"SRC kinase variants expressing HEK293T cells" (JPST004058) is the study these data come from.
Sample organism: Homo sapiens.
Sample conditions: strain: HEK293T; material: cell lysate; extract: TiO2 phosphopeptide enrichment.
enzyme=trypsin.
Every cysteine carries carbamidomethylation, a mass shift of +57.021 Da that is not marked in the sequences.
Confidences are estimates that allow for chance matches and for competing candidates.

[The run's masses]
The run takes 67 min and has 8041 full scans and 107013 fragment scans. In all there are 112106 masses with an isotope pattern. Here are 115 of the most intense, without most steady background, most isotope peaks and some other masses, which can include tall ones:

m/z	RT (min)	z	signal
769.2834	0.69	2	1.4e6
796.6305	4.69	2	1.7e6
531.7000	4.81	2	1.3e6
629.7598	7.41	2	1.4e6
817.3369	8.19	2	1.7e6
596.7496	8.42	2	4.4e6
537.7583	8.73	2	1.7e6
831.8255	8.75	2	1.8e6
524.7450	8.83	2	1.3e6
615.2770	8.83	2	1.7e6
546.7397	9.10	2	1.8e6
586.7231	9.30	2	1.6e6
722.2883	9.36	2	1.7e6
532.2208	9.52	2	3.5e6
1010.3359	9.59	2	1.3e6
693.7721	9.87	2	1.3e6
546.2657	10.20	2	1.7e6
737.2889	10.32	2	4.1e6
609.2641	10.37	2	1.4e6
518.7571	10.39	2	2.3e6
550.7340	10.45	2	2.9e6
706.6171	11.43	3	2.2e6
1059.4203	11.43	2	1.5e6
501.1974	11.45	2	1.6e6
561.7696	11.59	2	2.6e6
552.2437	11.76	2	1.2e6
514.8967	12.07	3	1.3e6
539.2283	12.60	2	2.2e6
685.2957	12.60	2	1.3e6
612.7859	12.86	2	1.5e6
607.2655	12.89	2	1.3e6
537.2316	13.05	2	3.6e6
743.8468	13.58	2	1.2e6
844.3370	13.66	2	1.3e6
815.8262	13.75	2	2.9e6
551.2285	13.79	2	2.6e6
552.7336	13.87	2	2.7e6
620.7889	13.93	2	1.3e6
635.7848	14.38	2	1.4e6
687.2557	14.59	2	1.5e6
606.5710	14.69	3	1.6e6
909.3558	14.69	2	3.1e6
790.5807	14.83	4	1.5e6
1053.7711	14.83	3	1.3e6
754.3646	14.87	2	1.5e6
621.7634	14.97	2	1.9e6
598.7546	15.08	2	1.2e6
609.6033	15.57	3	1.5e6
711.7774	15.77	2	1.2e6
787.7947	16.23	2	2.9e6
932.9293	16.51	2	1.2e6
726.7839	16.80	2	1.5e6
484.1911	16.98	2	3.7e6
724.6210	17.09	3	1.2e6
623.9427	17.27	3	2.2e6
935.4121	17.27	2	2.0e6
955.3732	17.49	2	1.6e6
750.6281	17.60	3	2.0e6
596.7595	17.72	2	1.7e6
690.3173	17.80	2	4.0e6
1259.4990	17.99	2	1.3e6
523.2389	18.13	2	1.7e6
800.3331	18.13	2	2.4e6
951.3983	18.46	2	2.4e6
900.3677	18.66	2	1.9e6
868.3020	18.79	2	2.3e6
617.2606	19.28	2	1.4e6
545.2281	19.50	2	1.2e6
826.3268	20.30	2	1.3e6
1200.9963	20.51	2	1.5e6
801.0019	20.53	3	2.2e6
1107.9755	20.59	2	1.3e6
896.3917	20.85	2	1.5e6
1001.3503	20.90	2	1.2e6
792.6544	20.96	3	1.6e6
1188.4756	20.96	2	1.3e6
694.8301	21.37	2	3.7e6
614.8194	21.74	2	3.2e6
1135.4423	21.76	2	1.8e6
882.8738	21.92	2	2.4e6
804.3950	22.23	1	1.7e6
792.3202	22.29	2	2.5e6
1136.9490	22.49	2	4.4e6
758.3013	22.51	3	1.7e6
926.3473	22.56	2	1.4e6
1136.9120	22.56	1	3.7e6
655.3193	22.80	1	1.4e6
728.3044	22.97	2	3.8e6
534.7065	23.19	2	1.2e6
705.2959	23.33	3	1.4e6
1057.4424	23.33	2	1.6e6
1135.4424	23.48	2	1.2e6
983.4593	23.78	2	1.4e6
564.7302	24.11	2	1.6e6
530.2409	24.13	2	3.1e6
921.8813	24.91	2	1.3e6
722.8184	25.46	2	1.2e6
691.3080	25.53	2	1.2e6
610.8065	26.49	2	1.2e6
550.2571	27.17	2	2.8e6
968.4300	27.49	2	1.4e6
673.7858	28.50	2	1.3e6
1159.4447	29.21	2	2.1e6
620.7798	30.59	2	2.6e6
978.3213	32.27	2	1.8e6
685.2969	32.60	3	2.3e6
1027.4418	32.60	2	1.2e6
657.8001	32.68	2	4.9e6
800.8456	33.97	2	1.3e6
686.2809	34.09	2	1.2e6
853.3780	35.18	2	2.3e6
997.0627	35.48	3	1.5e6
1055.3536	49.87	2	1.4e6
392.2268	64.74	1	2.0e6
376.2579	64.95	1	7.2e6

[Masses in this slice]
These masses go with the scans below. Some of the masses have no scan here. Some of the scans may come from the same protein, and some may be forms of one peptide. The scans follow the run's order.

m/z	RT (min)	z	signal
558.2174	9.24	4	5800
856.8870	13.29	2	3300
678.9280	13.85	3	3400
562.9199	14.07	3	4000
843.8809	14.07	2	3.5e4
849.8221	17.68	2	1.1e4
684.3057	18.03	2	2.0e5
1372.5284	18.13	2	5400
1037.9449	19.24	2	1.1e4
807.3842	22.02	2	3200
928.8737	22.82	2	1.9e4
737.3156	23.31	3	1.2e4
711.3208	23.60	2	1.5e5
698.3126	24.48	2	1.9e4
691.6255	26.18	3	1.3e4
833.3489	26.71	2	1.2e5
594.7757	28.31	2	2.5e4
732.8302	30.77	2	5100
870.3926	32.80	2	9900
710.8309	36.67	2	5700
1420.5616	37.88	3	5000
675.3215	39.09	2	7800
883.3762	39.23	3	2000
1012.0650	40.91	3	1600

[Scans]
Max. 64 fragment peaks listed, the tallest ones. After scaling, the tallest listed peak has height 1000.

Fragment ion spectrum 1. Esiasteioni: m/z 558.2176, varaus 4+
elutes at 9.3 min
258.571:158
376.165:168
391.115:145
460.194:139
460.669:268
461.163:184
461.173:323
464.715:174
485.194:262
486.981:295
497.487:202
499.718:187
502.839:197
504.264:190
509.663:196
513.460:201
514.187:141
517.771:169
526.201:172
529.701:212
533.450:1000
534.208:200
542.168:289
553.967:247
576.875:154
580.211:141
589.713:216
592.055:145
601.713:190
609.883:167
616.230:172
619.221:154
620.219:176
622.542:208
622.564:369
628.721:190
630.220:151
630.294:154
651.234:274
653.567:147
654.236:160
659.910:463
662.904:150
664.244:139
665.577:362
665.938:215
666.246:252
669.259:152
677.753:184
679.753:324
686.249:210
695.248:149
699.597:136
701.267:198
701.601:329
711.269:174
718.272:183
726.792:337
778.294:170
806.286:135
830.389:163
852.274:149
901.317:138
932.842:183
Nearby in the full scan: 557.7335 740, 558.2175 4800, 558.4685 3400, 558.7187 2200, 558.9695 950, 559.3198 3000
Best match: VHECDHPVY(ph)HSCHSEEK
Confidence: 0.90
Source protein: Transcriptional repressor NF-X1 (NFX1, Q12986)
Fragment matches: 533.45 [y16^4+], 726.79 [y11^2+], 553.97 [parent-17^4+], 628.72 [y9^2+], 677.75 [b10^2+], 718.27 [y11-17^2+], 932.84 [y14^2+], 620.22 [y9-17^2+], 526.20 [b4], 778.29 [b6], 669.26 [y10-18^2+], 695.25 [b16^3+], 580.21 [b13^3+]

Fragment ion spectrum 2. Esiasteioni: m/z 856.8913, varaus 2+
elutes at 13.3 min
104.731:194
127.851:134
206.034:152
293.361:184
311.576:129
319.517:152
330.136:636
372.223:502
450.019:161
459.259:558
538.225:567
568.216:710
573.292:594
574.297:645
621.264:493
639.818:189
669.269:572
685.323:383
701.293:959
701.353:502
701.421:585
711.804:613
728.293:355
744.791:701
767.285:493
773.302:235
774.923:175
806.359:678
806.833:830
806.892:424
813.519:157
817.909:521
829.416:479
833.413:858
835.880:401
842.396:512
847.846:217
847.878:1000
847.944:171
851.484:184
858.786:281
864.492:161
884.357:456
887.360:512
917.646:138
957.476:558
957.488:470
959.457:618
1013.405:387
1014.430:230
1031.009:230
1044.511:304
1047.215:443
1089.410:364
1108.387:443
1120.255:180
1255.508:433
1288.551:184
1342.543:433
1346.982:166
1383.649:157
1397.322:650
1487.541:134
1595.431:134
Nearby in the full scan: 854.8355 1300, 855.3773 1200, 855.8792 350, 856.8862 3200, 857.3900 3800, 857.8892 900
Best match: TPVQY(ph)SQQQNSPQK
Confidence: 0.85
Also possible: T(ph)PVQYSQQQNSPQK, 0.15
Localization is not certain.
Source protein: Proliferation marker protein Ki-67 (MKI67, P46013)
Fragment matches (first sequence): 847.88 [parent-18^2+], 568.22 [internal-PVQY(ph)], 806.36 [y13^2+], 573.29 [y5], 669.27 [b5], 459.26 [y4], 957.48 [y8], 372.22 [y3], 701.35 [y6], 829.42 [y7], 884.36 [b7], 1044.51 [y9]

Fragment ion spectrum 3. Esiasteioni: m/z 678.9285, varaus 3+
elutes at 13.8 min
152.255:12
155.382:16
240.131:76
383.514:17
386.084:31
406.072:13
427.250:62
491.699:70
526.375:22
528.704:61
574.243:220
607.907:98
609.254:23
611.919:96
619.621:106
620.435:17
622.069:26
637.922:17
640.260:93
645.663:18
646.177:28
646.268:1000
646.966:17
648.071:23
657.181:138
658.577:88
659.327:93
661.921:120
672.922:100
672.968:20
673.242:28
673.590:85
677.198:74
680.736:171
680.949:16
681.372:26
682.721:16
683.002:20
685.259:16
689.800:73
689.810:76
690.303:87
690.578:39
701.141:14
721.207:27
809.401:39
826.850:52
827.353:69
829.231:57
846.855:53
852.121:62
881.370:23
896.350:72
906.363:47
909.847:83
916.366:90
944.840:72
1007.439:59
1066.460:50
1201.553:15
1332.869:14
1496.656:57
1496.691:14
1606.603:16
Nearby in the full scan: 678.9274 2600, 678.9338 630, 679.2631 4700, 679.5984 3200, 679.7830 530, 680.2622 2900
Best match: S(ph)ESGTDLREHS(ph)PSESEK
Confidence: 0.15
Also possible: SES(ph)GTDLREHS(ph)PSESEK, 0.10; SESGTDLREHS(ph)PSES(ph)EK, 0.05; none of these, 0.70
Localization is not certain.
Source protein: Transcriptional repressor NF-X1 (NFX1, Q12986), if the peptide is right
Fragment matches (first sequence): 646.27 [parent-98^3+], 657.18 [b6], 672.92 [parent-18^3+], 690.30 [y11^2+ M+1], 689.80 [y11^2+], 944.84 [b16^2+], 673.24 [parent-17^3+], 1496.69 [y13-98]

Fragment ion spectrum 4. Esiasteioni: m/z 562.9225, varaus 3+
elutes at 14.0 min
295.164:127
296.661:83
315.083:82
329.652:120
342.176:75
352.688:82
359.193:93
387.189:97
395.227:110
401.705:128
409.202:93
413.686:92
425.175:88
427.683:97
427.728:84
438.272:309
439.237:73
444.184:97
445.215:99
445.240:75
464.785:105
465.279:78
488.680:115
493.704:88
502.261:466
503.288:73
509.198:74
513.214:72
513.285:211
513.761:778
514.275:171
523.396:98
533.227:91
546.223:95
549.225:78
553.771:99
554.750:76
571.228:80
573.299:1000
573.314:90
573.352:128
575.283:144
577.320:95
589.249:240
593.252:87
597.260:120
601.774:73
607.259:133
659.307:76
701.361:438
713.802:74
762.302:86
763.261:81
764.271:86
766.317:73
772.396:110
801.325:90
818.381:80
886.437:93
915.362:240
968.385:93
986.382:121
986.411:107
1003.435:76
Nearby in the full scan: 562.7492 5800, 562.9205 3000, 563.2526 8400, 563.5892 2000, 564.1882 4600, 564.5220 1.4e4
Best match: KTES(ph)FQNAQAGSNPK
Confidence: 0.95
Source protein: A-kinase anchor protein 1, mitochondrial (AKAP1, Q92667)
Fragment matches: 573.30 [y6], 502.26 [y5], 701.36 [y7], 915.36 [b7], 575.28 [b5-98], 772.40 [y8], 986.41 [b8], 968.39 [b8-18], 359.19 [b3], 409.20 [b7-98^2+], 886.44 [y9], 801.33 [b6], 493.70 [b8^2+], 593.25 [b10^2+], 549.23 [b9-17^2+], 342.18 [y7-18^2+], 445.24 [y4]

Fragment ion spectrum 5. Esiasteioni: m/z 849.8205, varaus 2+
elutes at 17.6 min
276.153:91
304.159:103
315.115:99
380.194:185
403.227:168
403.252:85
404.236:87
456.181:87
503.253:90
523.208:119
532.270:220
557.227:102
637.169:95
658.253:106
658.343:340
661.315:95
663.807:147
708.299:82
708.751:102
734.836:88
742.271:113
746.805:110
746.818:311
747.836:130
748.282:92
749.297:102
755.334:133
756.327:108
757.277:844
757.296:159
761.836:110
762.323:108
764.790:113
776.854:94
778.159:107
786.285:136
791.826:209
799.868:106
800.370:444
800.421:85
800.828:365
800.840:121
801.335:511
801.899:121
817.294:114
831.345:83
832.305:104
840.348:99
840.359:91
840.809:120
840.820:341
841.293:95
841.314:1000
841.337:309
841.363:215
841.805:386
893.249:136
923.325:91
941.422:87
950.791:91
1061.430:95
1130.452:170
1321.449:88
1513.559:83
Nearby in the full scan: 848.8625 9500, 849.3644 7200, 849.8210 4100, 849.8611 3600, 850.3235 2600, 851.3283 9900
Best match: QGPPCSDS(ph)EEEVER
Confidence: 0.75
Also possible: QGPPCS(ph)DSEEEVER, 0.25
Localization is not certain.
Source protein: Ribosomal RNA-processing protein 8 (RRP8, O43159)
Fragment matches (first sequence): 841.31 [parent-17^2+], 757.28 [y12^2+], 801.34 [parent-98^2+ M+1], 800.83 [parent-98^2+], 532.27 [y4], 380.19 [b4], 403.23 [y3], 840.81 [parent-18^2+], 742.27 [b7], 304.16 [y2], 708.75 [y11^2+], 661.32 [y5], 1061.43 [y9-98], 748.28 [y12-18^2+], 1513.56 [y12], 708.30 [y12-98^2+]

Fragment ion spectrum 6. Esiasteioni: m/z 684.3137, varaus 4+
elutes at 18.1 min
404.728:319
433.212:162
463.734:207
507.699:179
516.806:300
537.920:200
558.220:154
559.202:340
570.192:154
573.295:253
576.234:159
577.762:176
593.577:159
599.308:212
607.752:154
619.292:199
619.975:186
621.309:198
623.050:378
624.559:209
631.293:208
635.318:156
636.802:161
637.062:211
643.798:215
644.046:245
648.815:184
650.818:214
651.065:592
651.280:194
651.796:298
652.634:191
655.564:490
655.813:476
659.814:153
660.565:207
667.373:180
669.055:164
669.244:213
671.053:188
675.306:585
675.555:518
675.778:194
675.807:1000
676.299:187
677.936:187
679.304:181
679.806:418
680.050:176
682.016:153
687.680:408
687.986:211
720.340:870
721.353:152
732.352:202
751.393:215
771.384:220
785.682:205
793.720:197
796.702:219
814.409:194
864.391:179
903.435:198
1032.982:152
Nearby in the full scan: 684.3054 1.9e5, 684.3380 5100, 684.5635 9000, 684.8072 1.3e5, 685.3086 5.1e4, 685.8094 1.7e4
Best match: GSTTNDPPKQS(ph)PGSTS(ph)PKPPHTLSR
Confidence: 0.50
Also possible: GSTTNDPPKQS(ph)PGS(ph)TSPKPPHTLSR, 0.20; GSTTNDPPKQS(ph)PGST(ph)SPKPPHTLSR, 0.10; none of these, 0.20
Localization is not certain.
Source protein: Ribosomal RNA-processing protein 8 (RRP8, O43159), if the peptide is right
Fragment matches (first sequence): 720.34 [y19^3+], 679.81 [parent-18^4+], 559.20 [b6-17], 516.81 [y9^2+], 771.38 [y14^2+], 796.70 [y21^3+], 650.82 [y11^2+], 687.99 [y18^3+], 680.05 [parent-17^4+], 576.23 [b6], 558.22 [b6-18], 659.81 [parent-98^4+]

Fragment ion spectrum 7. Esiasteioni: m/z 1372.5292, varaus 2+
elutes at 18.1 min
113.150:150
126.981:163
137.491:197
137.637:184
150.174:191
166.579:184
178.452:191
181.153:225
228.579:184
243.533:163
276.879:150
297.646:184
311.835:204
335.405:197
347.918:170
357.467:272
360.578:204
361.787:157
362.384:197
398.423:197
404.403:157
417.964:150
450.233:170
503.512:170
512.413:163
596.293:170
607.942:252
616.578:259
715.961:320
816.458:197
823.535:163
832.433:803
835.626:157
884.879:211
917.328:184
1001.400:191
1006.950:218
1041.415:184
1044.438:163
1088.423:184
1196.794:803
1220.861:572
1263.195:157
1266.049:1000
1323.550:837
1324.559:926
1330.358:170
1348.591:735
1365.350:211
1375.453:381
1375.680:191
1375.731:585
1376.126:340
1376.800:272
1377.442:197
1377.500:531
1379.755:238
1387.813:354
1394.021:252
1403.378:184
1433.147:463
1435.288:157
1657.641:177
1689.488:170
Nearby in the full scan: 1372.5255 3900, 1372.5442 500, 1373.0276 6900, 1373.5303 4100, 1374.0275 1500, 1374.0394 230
Best match: no confident match

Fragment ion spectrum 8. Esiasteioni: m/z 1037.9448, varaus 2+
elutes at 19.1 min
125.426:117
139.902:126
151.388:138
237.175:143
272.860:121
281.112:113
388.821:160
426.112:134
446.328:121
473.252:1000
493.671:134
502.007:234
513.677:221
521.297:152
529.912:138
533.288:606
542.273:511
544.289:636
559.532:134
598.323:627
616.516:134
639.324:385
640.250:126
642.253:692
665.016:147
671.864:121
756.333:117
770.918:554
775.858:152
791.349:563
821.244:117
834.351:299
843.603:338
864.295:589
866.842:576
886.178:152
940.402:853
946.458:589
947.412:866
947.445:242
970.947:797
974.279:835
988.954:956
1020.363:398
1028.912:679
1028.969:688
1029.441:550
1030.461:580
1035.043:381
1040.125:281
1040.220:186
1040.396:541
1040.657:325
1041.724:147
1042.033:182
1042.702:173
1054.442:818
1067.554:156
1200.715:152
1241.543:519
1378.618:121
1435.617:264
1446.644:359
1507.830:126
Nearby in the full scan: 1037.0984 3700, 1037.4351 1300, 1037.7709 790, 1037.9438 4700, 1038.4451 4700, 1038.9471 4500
Best match: IACKS(ph)PPPESVDT(ph)PTSTK
Confidence: 0.55
Also possible: IACKS(ph)PPPES(ph)VDTPTSTK, 0.30
Localization is not certain.
Source protein: Proliferation marker protein Ki-67 (MKI67, P46013)
Fragment matches (first sequence): 473.25 [b4], 988.95 [parent-98^2+], 533.29 [y5], 1029.44 [parent-17^2+], 1241.54 [y11], 542.27 [b5-98], 639.32 [b6-98], 834.35 [b7], 1435.62 [y13], 640.25 [b5]

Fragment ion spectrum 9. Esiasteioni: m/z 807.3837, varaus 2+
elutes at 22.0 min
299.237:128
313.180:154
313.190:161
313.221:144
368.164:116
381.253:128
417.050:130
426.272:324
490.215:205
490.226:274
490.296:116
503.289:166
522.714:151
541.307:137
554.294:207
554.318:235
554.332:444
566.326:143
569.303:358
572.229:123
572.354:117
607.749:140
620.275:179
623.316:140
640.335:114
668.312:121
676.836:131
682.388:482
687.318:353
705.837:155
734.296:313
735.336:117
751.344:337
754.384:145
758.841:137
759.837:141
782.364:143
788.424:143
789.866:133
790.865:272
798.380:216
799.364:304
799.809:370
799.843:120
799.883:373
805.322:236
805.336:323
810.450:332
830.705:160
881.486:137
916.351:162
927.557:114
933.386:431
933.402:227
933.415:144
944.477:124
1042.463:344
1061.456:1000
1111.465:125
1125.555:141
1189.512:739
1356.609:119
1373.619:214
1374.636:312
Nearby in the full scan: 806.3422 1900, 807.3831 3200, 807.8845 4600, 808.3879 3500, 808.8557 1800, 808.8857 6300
Best match: VNGTTVS(ph)SPSTSLQR
Confidence: 0.45
Also possible: VNGTTVSS(ph)PSTSLQR, 0.45
Localization is not certain.
Source protein: Dystrophin (DMD, P11532)
Fragment matches (first sequence): 1042.46 [y9], 798.38 [parent-18^2+], 554.29 [b6-18], 503.29 [y4], 788.42 [y7], 623.32 [y12-98^2+], 1111.47 [b11], 944.48 [y9-98]
Probable co-eluting peptide: IQALQQQADEAEDR, charge 2, m/z 807.89; its peaks: 313.19 [b3], 426.27 [b4], 490.23 [y4], 554.33 [b5], 682.39 [b6], 734.30 [y6], 805.34 [y7], 810.45 [b7], 881.49 [b8], 933.39 [y8], 1061.46 [y9], 1125.56 [b10], 1189.51 [y10]

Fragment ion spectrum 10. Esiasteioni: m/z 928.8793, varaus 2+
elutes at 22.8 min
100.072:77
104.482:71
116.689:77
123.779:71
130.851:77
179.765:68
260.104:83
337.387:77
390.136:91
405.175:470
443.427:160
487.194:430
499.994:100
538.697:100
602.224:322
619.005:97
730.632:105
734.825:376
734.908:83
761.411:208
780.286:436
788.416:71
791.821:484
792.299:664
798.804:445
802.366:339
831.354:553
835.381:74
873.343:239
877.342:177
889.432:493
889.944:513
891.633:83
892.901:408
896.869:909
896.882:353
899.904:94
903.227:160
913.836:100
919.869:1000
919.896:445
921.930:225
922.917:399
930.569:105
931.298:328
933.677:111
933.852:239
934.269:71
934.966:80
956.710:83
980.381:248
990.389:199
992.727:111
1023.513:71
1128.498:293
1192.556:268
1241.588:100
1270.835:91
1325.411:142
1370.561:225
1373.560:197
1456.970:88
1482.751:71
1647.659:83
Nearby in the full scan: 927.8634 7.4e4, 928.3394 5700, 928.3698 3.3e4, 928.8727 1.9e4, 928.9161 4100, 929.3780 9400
Best match: FQEEMDTVM(ox)KDPY(ph)K
Confidence: 0.90
Source protein: Nucleolar GTP-binding protein 2 (GNL2, Q13823)
Fragment matches: 919.87 [parent-18^2+], 405.18 [b3], 780.29 [b6], 487.19 [y3], 896.88 [parent-64^2+], 602.22 [y4], 1128.50 [y9-64], 1370.56 [b11], 877.34 [y6], 390.14 [y2]

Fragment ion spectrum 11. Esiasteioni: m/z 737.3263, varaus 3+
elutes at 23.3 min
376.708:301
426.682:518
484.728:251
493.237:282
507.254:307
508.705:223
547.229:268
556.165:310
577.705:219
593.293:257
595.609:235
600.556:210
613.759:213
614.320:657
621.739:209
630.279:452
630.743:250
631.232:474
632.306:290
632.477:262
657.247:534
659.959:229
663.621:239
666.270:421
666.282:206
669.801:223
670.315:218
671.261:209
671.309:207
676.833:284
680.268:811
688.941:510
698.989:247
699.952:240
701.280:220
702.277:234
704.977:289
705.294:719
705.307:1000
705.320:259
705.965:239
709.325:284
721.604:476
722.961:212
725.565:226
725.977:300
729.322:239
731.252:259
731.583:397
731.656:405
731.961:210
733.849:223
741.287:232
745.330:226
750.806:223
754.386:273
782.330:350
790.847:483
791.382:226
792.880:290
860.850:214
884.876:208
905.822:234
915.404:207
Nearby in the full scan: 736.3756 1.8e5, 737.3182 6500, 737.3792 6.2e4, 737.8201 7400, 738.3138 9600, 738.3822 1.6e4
Best match: KPMKTS(ph)PEMDIQNPDDGAR
Confidence: 0.80
Also possible: KPMKT(ph)SPEMDIQNPDDGAR, 0.10
Localization is not certain.
Source protein: Proliferation marker protein Ki-67 (MKI67, P46013)
Fragment matches (first sequence): 790.85 [b13^2+], 630.28 [y6], 731.66 [parent-17^3+], 782.33 [b13-17^2+], 376.71 [b7-98^2+], 493.24 [y9^2+], 547.23 [b9-17^2+], 484.73 [y9-17^2+], 729.32 [y13^2+], 669.80 [b11^2+]

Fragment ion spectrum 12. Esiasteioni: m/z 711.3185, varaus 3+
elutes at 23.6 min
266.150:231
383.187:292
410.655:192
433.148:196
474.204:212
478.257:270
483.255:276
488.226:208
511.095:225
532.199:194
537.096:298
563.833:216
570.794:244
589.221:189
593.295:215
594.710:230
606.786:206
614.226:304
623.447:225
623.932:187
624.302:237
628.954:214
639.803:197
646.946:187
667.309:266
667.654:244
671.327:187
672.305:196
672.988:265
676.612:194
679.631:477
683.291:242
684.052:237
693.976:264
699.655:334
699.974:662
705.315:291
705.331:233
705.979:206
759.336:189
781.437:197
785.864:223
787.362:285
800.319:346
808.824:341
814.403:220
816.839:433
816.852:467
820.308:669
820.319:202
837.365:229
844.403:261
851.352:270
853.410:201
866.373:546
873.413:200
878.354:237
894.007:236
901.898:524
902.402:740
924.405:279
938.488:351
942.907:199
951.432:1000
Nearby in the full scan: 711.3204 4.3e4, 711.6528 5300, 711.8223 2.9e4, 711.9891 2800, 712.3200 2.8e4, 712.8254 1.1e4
Best match: ETVAVKPTENNEEEFTS(ph)K
Confidence: 0.60
Also possible: ETVAVKPTENNEEEFT(ph)SK, 0.35
Localization is not certain.
Source protein: Eukaryotic translation initiation factor 5B (EIF5B, O60841)
Fragment matches (first sequence): 951.43 [y16^2+], 902.40 [y15^2+ M+1], 820.31 [y6], 866.37 [y14^2+], 901.90 [y15^2+], 816.84 [y13^2+], 938.49 [b9-17], 383.19 [b4-18], 705.32 [parent-18^3+], 478.26 [b9^2+], 785.86 [b14^2+], 593.30 [y5-98], 942.91 [y16-17^2+], 532.20 [y8^2+], 410.66 [y6^2+], 589.22 [y9^2+]

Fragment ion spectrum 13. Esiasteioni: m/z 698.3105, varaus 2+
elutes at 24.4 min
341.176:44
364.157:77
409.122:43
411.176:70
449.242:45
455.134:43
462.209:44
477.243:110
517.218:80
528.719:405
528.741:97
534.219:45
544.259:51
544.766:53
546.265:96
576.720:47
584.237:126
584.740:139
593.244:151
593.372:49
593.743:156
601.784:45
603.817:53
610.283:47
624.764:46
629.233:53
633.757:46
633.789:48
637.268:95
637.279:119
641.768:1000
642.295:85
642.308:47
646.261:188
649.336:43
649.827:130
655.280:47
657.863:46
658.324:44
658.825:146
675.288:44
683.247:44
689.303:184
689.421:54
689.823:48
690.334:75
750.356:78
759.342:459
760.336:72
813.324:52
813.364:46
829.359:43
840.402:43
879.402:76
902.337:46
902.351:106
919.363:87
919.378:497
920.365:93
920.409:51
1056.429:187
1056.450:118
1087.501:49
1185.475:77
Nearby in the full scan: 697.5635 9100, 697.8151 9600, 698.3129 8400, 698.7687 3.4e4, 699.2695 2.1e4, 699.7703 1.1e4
Best match: LPEHCIEY(ph)VR
Confidence: 0.99
Source protein: NEDD8-activating enzyme E1 catalytic subunit (UBA3, Q8TBC4)
Fragment matches: 641.77 [y9^2+], 919.38 [y6], 759.34 [y5], 528.72 [y7^2+], 646.26 [y4], 1056.43 [y7], 689.30 [parent-18^2+], 593.74 [y8^2+ M+1], 593.24 [y8^2+], 584.74 [y8-17^2+], 584.24 [y8-18^2+], 637.28 [b5], 477.24 [b4], 902.35 [y6-17], 517.22 [y3], 750.36 [b6], 1185.48 [y8], 879.40 [b7], 629.23 [y4-17]

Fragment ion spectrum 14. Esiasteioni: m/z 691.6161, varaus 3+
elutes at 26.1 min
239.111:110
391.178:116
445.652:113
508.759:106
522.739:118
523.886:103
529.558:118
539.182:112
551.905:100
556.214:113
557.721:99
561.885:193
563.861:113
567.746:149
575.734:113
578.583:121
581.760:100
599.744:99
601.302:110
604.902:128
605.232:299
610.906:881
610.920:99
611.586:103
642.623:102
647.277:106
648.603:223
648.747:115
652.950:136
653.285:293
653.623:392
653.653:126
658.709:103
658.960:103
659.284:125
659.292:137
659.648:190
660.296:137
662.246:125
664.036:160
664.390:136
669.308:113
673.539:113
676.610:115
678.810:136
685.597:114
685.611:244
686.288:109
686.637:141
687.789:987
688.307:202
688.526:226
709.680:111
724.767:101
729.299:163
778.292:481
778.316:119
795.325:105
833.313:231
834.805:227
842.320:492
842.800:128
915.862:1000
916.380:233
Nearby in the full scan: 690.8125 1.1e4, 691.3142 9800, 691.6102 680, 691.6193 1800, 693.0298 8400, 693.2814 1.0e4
Best match: ELFQT(ph)PDHTEESTTDDK
Confidence: 0.85
Also possible: none of these, 0.15
Source protein: Proliferation marker protein Ki-67 (MKI67, P46013)
Fragment matches: 915.86 [y15^2+], 687.79 [y12^2+], 610.91 [y15^3+], 842.32 [y14^2+], 778.29 [y13^2+], 685.61 [parent-18^3+], 833.31 [y14-18^2+], 648.60 [y16^3+], 561.89 [y14^3+], 729.30 [y13-98^2+], 659.29 [parent-98^3+ M+1], 778.32 [b6-18], 601.30 [b5-98], 795.33 [y7], 658.96 [parent-98^3+]

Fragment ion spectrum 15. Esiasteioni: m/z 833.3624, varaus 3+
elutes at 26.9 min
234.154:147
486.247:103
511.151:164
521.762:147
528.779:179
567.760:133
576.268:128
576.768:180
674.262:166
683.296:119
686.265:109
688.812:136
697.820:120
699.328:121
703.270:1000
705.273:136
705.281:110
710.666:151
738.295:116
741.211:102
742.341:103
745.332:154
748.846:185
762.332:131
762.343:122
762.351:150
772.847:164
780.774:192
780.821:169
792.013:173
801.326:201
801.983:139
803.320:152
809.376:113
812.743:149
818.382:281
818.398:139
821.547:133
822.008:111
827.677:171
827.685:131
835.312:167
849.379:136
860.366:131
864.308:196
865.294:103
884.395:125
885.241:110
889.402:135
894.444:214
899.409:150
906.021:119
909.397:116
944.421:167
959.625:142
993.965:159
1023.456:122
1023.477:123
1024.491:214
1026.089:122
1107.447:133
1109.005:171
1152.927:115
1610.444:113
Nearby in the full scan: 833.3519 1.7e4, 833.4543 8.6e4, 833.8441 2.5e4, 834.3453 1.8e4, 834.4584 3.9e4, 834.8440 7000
Best match: NETHAEVLEQQNELCPY(ph)ESK
Confidence: 0.75
Also possible: NETHAEVLEQQNELCPYES(ph)K, 0.10
Localization is not certain.
Source protein: DNA excision repair protein ERCC-5 (ERCC5, P28715)
Fragment matches (first sequence): 703.27 [y5], 818.38 [b14^2+], 894.44 [b8], 576.77 [b10^2+ M+1], 827.68 [parent-17^3+], 674.26 [y10^2+], 688.81 [b12-17^2+], 889.40 [b15-18^2+], 567.76 [b10-17^2+], 576.27 [b10^2+], 1023.48 [b9], 738.30 [y11^2+], 809.38 [b14-18^2+]

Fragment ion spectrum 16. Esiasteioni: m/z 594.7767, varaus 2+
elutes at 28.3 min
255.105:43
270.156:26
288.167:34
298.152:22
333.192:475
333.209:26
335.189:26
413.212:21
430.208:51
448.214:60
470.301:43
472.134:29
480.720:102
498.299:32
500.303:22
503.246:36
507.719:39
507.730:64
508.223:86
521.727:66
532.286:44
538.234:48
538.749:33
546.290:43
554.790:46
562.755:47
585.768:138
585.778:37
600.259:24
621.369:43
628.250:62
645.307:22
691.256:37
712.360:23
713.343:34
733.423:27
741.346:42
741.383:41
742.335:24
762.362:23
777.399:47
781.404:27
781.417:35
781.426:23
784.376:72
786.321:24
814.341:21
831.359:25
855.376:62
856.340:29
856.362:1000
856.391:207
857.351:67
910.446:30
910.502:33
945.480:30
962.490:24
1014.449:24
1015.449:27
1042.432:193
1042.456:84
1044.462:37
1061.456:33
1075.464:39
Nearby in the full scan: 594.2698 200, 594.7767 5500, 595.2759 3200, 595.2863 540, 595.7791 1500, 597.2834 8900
Best match: IDRLY(ph)DWK
Confidence: 0.99
Source protein: Eukaryotic translation initiation factor 5B (EIF5B, O60841)
Fragment matches: 856.36 [b6], 333.19 [y2], 1042.43 [b7], 585.77 [parent-18^2+], 480.72 [y6^2+], 521.73 [b7^2+], 628.25 [internal-DRLY(ph)], 448.21 [y3], 430.21 [y3-18], 538.23 [y7^2+], 741.35 [b5], 1075.46 [y7], 691.26 [y4], 713.34 [a5], 498.30 [b4], 1015.45 [a7 M+1], 786.32 [y5-18], 1014.45 [a7]

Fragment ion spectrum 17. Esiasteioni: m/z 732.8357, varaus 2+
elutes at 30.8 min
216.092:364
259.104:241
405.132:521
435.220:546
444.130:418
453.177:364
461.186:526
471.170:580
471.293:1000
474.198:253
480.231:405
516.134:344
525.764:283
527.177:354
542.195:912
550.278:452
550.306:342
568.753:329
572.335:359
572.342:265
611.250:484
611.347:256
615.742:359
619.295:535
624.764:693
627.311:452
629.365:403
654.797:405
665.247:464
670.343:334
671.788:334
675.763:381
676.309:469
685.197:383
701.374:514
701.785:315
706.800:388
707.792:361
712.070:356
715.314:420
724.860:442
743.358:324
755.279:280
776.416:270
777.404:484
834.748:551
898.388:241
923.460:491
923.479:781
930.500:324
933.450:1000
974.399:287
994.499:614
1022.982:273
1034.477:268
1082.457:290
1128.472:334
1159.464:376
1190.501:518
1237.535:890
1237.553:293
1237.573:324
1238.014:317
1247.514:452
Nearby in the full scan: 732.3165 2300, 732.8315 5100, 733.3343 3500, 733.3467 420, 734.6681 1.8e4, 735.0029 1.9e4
Best match: NIY(ph)AFM(ox)GTPVQK
Confidence: 0.99
Source protein: Proliferation marker protein Ki-67 (MKI67, P46013)
Fragment matches: 471.29 [y4], 542.20 [b4], 1237.54 [y10], 994.50 [y9], 471.17 [b3], 1190.50 [b10], 923.46 [y8], 629.37 [y6], 572.34 [y5], 611.35 [y6-18]

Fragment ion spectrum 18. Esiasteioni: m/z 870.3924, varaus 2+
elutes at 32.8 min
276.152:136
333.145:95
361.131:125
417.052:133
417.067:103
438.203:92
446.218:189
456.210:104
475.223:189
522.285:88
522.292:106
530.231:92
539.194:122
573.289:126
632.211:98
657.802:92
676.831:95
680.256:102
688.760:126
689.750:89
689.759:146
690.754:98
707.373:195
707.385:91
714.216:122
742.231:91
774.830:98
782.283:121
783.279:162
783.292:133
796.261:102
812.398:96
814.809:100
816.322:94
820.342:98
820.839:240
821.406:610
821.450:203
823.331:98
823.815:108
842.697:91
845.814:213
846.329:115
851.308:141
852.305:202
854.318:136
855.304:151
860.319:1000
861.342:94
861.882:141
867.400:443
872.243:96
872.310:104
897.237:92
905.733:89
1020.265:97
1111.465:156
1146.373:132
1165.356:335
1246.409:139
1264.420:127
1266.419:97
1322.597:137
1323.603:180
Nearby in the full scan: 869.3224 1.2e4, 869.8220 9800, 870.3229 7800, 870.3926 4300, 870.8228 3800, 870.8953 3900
Best match: TRNS(ph)GIWESPELDR
Confidence: 0.35
Also possible: TRNSGIWES(ph)PELDR, 0.15; T(ph)RNSGIWESPELDR, 0.10; none of these, 0.40
Localization is not certain.
Source protein: Rho guanine nucleotide exchange factor 11 (ARHGEF11, O15085), if the peptide is right
Fragment matches (first sequence): 821.41 [parent-98^2+], 1111.47 [b9], 861.88 [parent-17^2+], 539.19 [b4], 774.83 [b13-17^2+], 676.83 [b12-98^2+]

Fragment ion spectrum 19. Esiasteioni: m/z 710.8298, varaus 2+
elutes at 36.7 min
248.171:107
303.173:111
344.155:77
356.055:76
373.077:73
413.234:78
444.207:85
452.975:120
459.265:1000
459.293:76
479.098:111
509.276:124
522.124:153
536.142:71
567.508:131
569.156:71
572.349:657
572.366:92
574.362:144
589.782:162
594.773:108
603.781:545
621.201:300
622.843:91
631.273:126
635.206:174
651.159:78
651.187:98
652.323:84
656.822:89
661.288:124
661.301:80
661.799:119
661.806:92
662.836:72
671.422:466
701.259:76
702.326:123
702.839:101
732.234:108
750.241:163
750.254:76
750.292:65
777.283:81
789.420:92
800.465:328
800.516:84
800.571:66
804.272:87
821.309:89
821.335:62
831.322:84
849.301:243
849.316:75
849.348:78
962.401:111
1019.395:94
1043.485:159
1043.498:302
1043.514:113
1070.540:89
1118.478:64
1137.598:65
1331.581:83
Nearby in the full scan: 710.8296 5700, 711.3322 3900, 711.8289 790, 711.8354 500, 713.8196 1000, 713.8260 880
Best match: VDYY(ph)EVLGVQR
Confidence: 0.99
Source protein: DnaJ homolog subfamily B member 6 (DNAJB6, O75190)
Fragment matches: 459.27 [y4], 572.35 [y5], 603.78 [y9^2+], 671.42 [y6], 800.47 [y7], 1043.50 [y8], 621.20 [b4], 849.30 [b6], 750.24 [b5], 522.12 [internal-DYY(ph)], 702.33 [parent-17^2+], 661.80 [y10^2+ M+1], 303.17 [y2], 962.40 [b7], 594.77 [y9-18^2+], 732.23 [b5-18], 1019.40 [b8], 661.81 [y10^2+ M+1], 821.31 [a6], 661.30 [y10^2+], 373.08 [internal-Y(ph)E], 536.14 [internal-YY(ph)E], 1118.48 [b9]

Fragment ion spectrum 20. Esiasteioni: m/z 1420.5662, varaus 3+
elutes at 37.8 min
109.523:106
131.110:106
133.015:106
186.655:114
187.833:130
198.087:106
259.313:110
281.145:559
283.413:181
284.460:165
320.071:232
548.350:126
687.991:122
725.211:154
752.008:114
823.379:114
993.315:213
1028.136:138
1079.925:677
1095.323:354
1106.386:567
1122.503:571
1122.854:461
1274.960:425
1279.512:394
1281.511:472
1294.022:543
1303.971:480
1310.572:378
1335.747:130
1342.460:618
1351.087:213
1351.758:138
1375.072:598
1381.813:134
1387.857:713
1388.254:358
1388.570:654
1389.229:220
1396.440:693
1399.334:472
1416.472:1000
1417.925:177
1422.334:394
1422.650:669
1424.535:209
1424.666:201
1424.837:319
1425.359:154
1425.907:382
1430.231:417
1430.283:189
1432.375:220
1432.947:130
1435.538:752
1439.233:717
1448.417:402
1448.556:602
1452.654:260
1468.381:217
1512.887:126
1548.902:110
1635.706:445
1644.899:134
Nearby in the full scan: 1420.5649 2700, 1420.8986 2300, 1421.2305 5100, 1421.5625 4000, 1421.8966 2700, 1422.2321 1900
Best match: GELSDLGAEDGWTM(ox)DAEADHSGGSDRNSMDSVDS(ph)CCSLK at M+2
Confidence: 0.15
Also possible: GELSDLGAEDGWTM(ox)DAEADHSGGSDRNSMDSVDSCCS(ph)LK at M+2, 0.15; QEEQMGEQEEQMRKQEEQM(ox)GEQEEQMGEQEEQMR, 0.05; none of these, 0.65
Source protein: A-kinase anchor protein 1, mitochondrial (AKAP1, Q92667), if the peptide is right
Fragment matches (first sequence): nothing assigned

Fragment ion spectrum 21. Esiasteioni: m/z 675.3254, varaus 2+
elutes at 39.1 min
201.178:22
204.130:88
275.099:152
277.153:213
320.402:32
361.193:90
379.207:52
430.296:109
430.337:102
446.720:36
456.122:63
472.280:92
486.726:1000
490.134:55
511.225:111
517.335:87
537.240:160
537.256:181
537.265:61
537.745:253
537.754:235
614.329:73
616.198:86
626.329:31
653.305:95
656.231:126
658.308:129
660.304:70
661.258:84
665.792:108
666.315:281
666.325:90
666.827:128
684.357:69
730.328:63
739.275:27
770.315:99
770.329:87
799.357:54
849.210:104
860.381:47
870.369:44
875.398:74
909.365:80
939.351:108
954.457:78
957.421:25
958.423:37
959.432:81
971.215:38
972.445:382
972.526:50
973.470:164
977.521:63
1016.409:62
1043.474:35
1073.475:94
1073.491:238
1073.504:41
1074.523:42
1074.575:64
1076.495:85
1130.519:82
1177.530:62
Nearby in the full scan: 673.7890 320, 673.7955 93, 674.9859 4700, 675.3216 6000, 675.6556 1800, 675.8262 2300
Best match: YLTPY(ph)DSLLGK
Confidence: 0.99
Source protein: Trinucleotide repeat-containing gene 18 protein (TNRC18, O15417)
Fragment matches: 486.73 [y8^2+], 972.45 [y8], 666.32 [parent-18^2+], 1073.49 [y9], 537.75 [y9^2+ M+1], 277.15 [b2], 537.26 [y9^2+], 656.23 [internal-PY(ph)DSL], 430.30 [y4], 517.34 [y5], 875.40 [y7], 626.33 [parent-98^2+]

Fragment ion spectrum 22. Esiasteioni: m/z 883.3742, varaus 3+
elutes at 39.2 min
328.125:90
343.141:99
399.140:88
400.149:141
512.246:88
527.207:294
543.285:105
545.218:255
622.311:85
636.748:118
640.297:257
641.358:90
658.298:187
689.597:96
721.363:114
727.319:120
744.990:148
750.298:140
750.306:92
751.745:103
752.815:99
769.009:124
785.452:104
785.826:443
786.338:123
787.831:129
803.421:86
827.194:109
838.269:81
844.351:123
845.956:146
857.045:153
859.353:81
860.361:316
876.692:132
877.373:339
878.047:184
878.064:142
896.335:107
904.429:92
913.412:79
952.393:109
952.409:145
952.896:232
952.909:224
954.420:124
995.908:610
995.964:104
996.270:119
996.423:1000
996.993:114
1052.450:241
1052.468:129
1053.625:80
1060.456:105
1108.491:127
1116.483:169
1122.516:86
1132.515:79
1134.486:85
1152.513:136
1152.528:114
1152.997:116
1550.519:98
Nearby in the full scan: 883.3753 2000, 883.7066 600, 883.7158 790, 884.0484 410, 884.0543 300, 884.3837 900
Best match: ESEAQISWFAPEDHGY(ph)GTEVSTK
Confidence: 0.90
Source protein: ATP-dependent DNA/RNA helicase DHX36 (DHX36, Q9H2U1)
Fragment matches: 995.91 [y17^2+], 785.83 [y14^2+], 877.37 [parent-18^3+], 527.21 [b5-18], 640.30 [b6-18], 545.22 [b5], 1052.45 [y18^2+], 952.90 [y16^2+ M+1], 658.30 [b6], 1116.48 [y19^2+], 727.32 [b7-18], 721.36 [y7], 952.39 [y16^2+], 1060.46 [b9-18], 750.31 [y13^2+], 859.35 [y15^2+], 913.41 [b8-18]

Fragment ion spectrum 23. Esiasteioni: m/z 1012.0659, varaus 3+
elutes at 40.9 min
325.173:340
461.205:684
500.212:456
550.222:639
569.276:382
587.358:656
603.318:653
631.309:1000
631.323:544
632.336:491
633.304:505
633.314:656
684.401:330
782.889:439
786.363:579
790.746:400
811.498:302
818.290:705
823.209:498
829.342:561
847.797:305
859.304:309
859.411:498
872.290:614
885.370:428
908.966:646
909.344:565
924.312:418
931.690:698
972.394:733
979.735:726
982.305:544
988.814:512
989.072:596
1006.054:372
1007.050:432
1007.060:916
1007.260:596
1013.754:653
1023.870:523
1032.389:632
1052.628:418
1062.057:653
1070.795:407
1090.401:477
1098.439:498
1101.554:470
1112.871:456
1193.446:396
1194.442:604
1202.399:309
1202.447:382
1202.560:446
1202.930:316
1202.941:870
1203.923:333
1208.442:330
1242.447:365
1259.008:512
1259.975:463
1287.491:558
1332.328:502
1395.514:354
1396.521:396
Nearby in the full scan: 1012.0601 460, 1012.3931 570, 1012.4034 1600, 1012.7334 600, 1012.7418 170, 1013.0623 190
Best match: MLESGLPEMNDPY(ph)VLS(ph)PEDDDDHQK
Confidence: 0.90
Source protein: Zinc finger protein 384 (ZNF384, Q8TF68)
Fragment matches: 631.31 [b6], 1202.94 [y19^2+ M+1], 461.21 [b4], 603.32 [a6], 909.34 [y14^2+], 1287.49 [y21^2+], 1023.87 [y16^2+], 1098.44 [y9], 500.21 [b5-18], 1193.45 [y19-18^2+], 1202.45 [y19^2+], 1006.05 [parent-18^3+], 1395.51 [y23^2+]

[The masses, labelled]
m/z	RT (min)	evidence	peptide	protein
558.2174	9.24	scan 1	VHECDHPVY(ph)HSCHSEEK	NFX1
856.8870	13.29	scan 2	TPVQY(ph)SQQQNSPQK (site uncertain)	MKI67
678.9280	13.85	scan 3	S(ph)ESGTDLREHS(ph)PSESEK (only a guess)	NFX1, if the peptide is right
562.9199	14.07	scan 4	KTES(ph)FQNAQAGSNPK	AKAP1
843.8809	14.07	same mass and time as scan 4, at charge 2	KTES(ph)FQNAQAGSNPK	AKAP1
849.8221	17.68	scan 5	QGPPCSDS(ph)EEEVER (site uncertain)	RRP8
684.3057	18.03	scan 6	GSTTNDPPKQS(ph)PGSTS(ph)PKPPHTLSR (only a guess)	RRP8, if the peptide is right
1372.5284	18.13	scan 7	unassigned	-
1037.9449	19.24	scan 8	IACKS(ph)PPPESVDT(ph)PTSTK (site uncertain)	MKI67
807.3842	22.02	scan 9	VNGTTVS(ph)SPSTSLQR (site uncertain)	DMD
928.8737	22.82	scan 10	FQEEMDTVM(ox)KDPY(ph)K	GNL2
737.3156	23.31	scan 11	KPMKTS(ph)PEMDIQNPDDGAR (site uncertain)	MKI67
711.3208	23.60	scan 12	ETVAVKPTENNEEEFTS(ph)K (site uncertain)	EIF5B
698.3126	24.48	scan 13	LPEHCIEY(ph)VR	UBA3
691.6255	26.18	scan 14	ELFQT(ph)PDHTEESTTDDK	MKI67
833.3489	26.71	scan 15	NETHAEVLEQQNELCPY(ph)ESK (site uncertain)	ERCC5
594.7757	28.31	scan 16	IDRLY(ph)DWK	EIF5B
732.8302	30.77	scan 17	NIY(ph)AFM(ox)GTPVQK	MKI67
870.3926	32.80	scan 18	TRNS(ph)GIWESPELDR (only a guess)	ARHGEF11, if the peptide is right
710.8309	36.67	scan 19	VDYY(ph)EVLGVQR	DNAJB6
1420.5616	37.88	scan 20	GELSDLGAEDGWTM(ox)DAEADHSGGSDRNSMDSVDS(ph)CCSLK at M+2 (only a guess)	AKAP1, if the peptide is right
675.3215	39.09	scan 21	YLTPY(ph)DSLLGK	TNRC18
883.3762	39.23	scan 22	ESEAQISWFAPEDHGY(ph)GTEVSTK	DHX36
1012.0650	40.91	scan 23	MLESGLPEMNDPY(ph)VLS(ph)PEDDDDHQK	ZNF384

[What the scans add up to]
- Scans 2, 8, 11, 14 and 17: 5 peptides of Proliferation marker protein Ki-67 (MKI67, P46013). These scans cover residues 347-360, 1127-1144, 1550-1561, 2081-2097 and 3123-3141 of its 3256 residues.
- Scans 12 and 16: 2 peptides of Eukaryotic translation initiation factor 5B (EIF5B, O60841). These scans cover residues 77-94 and 758-765 of its 1220 residues.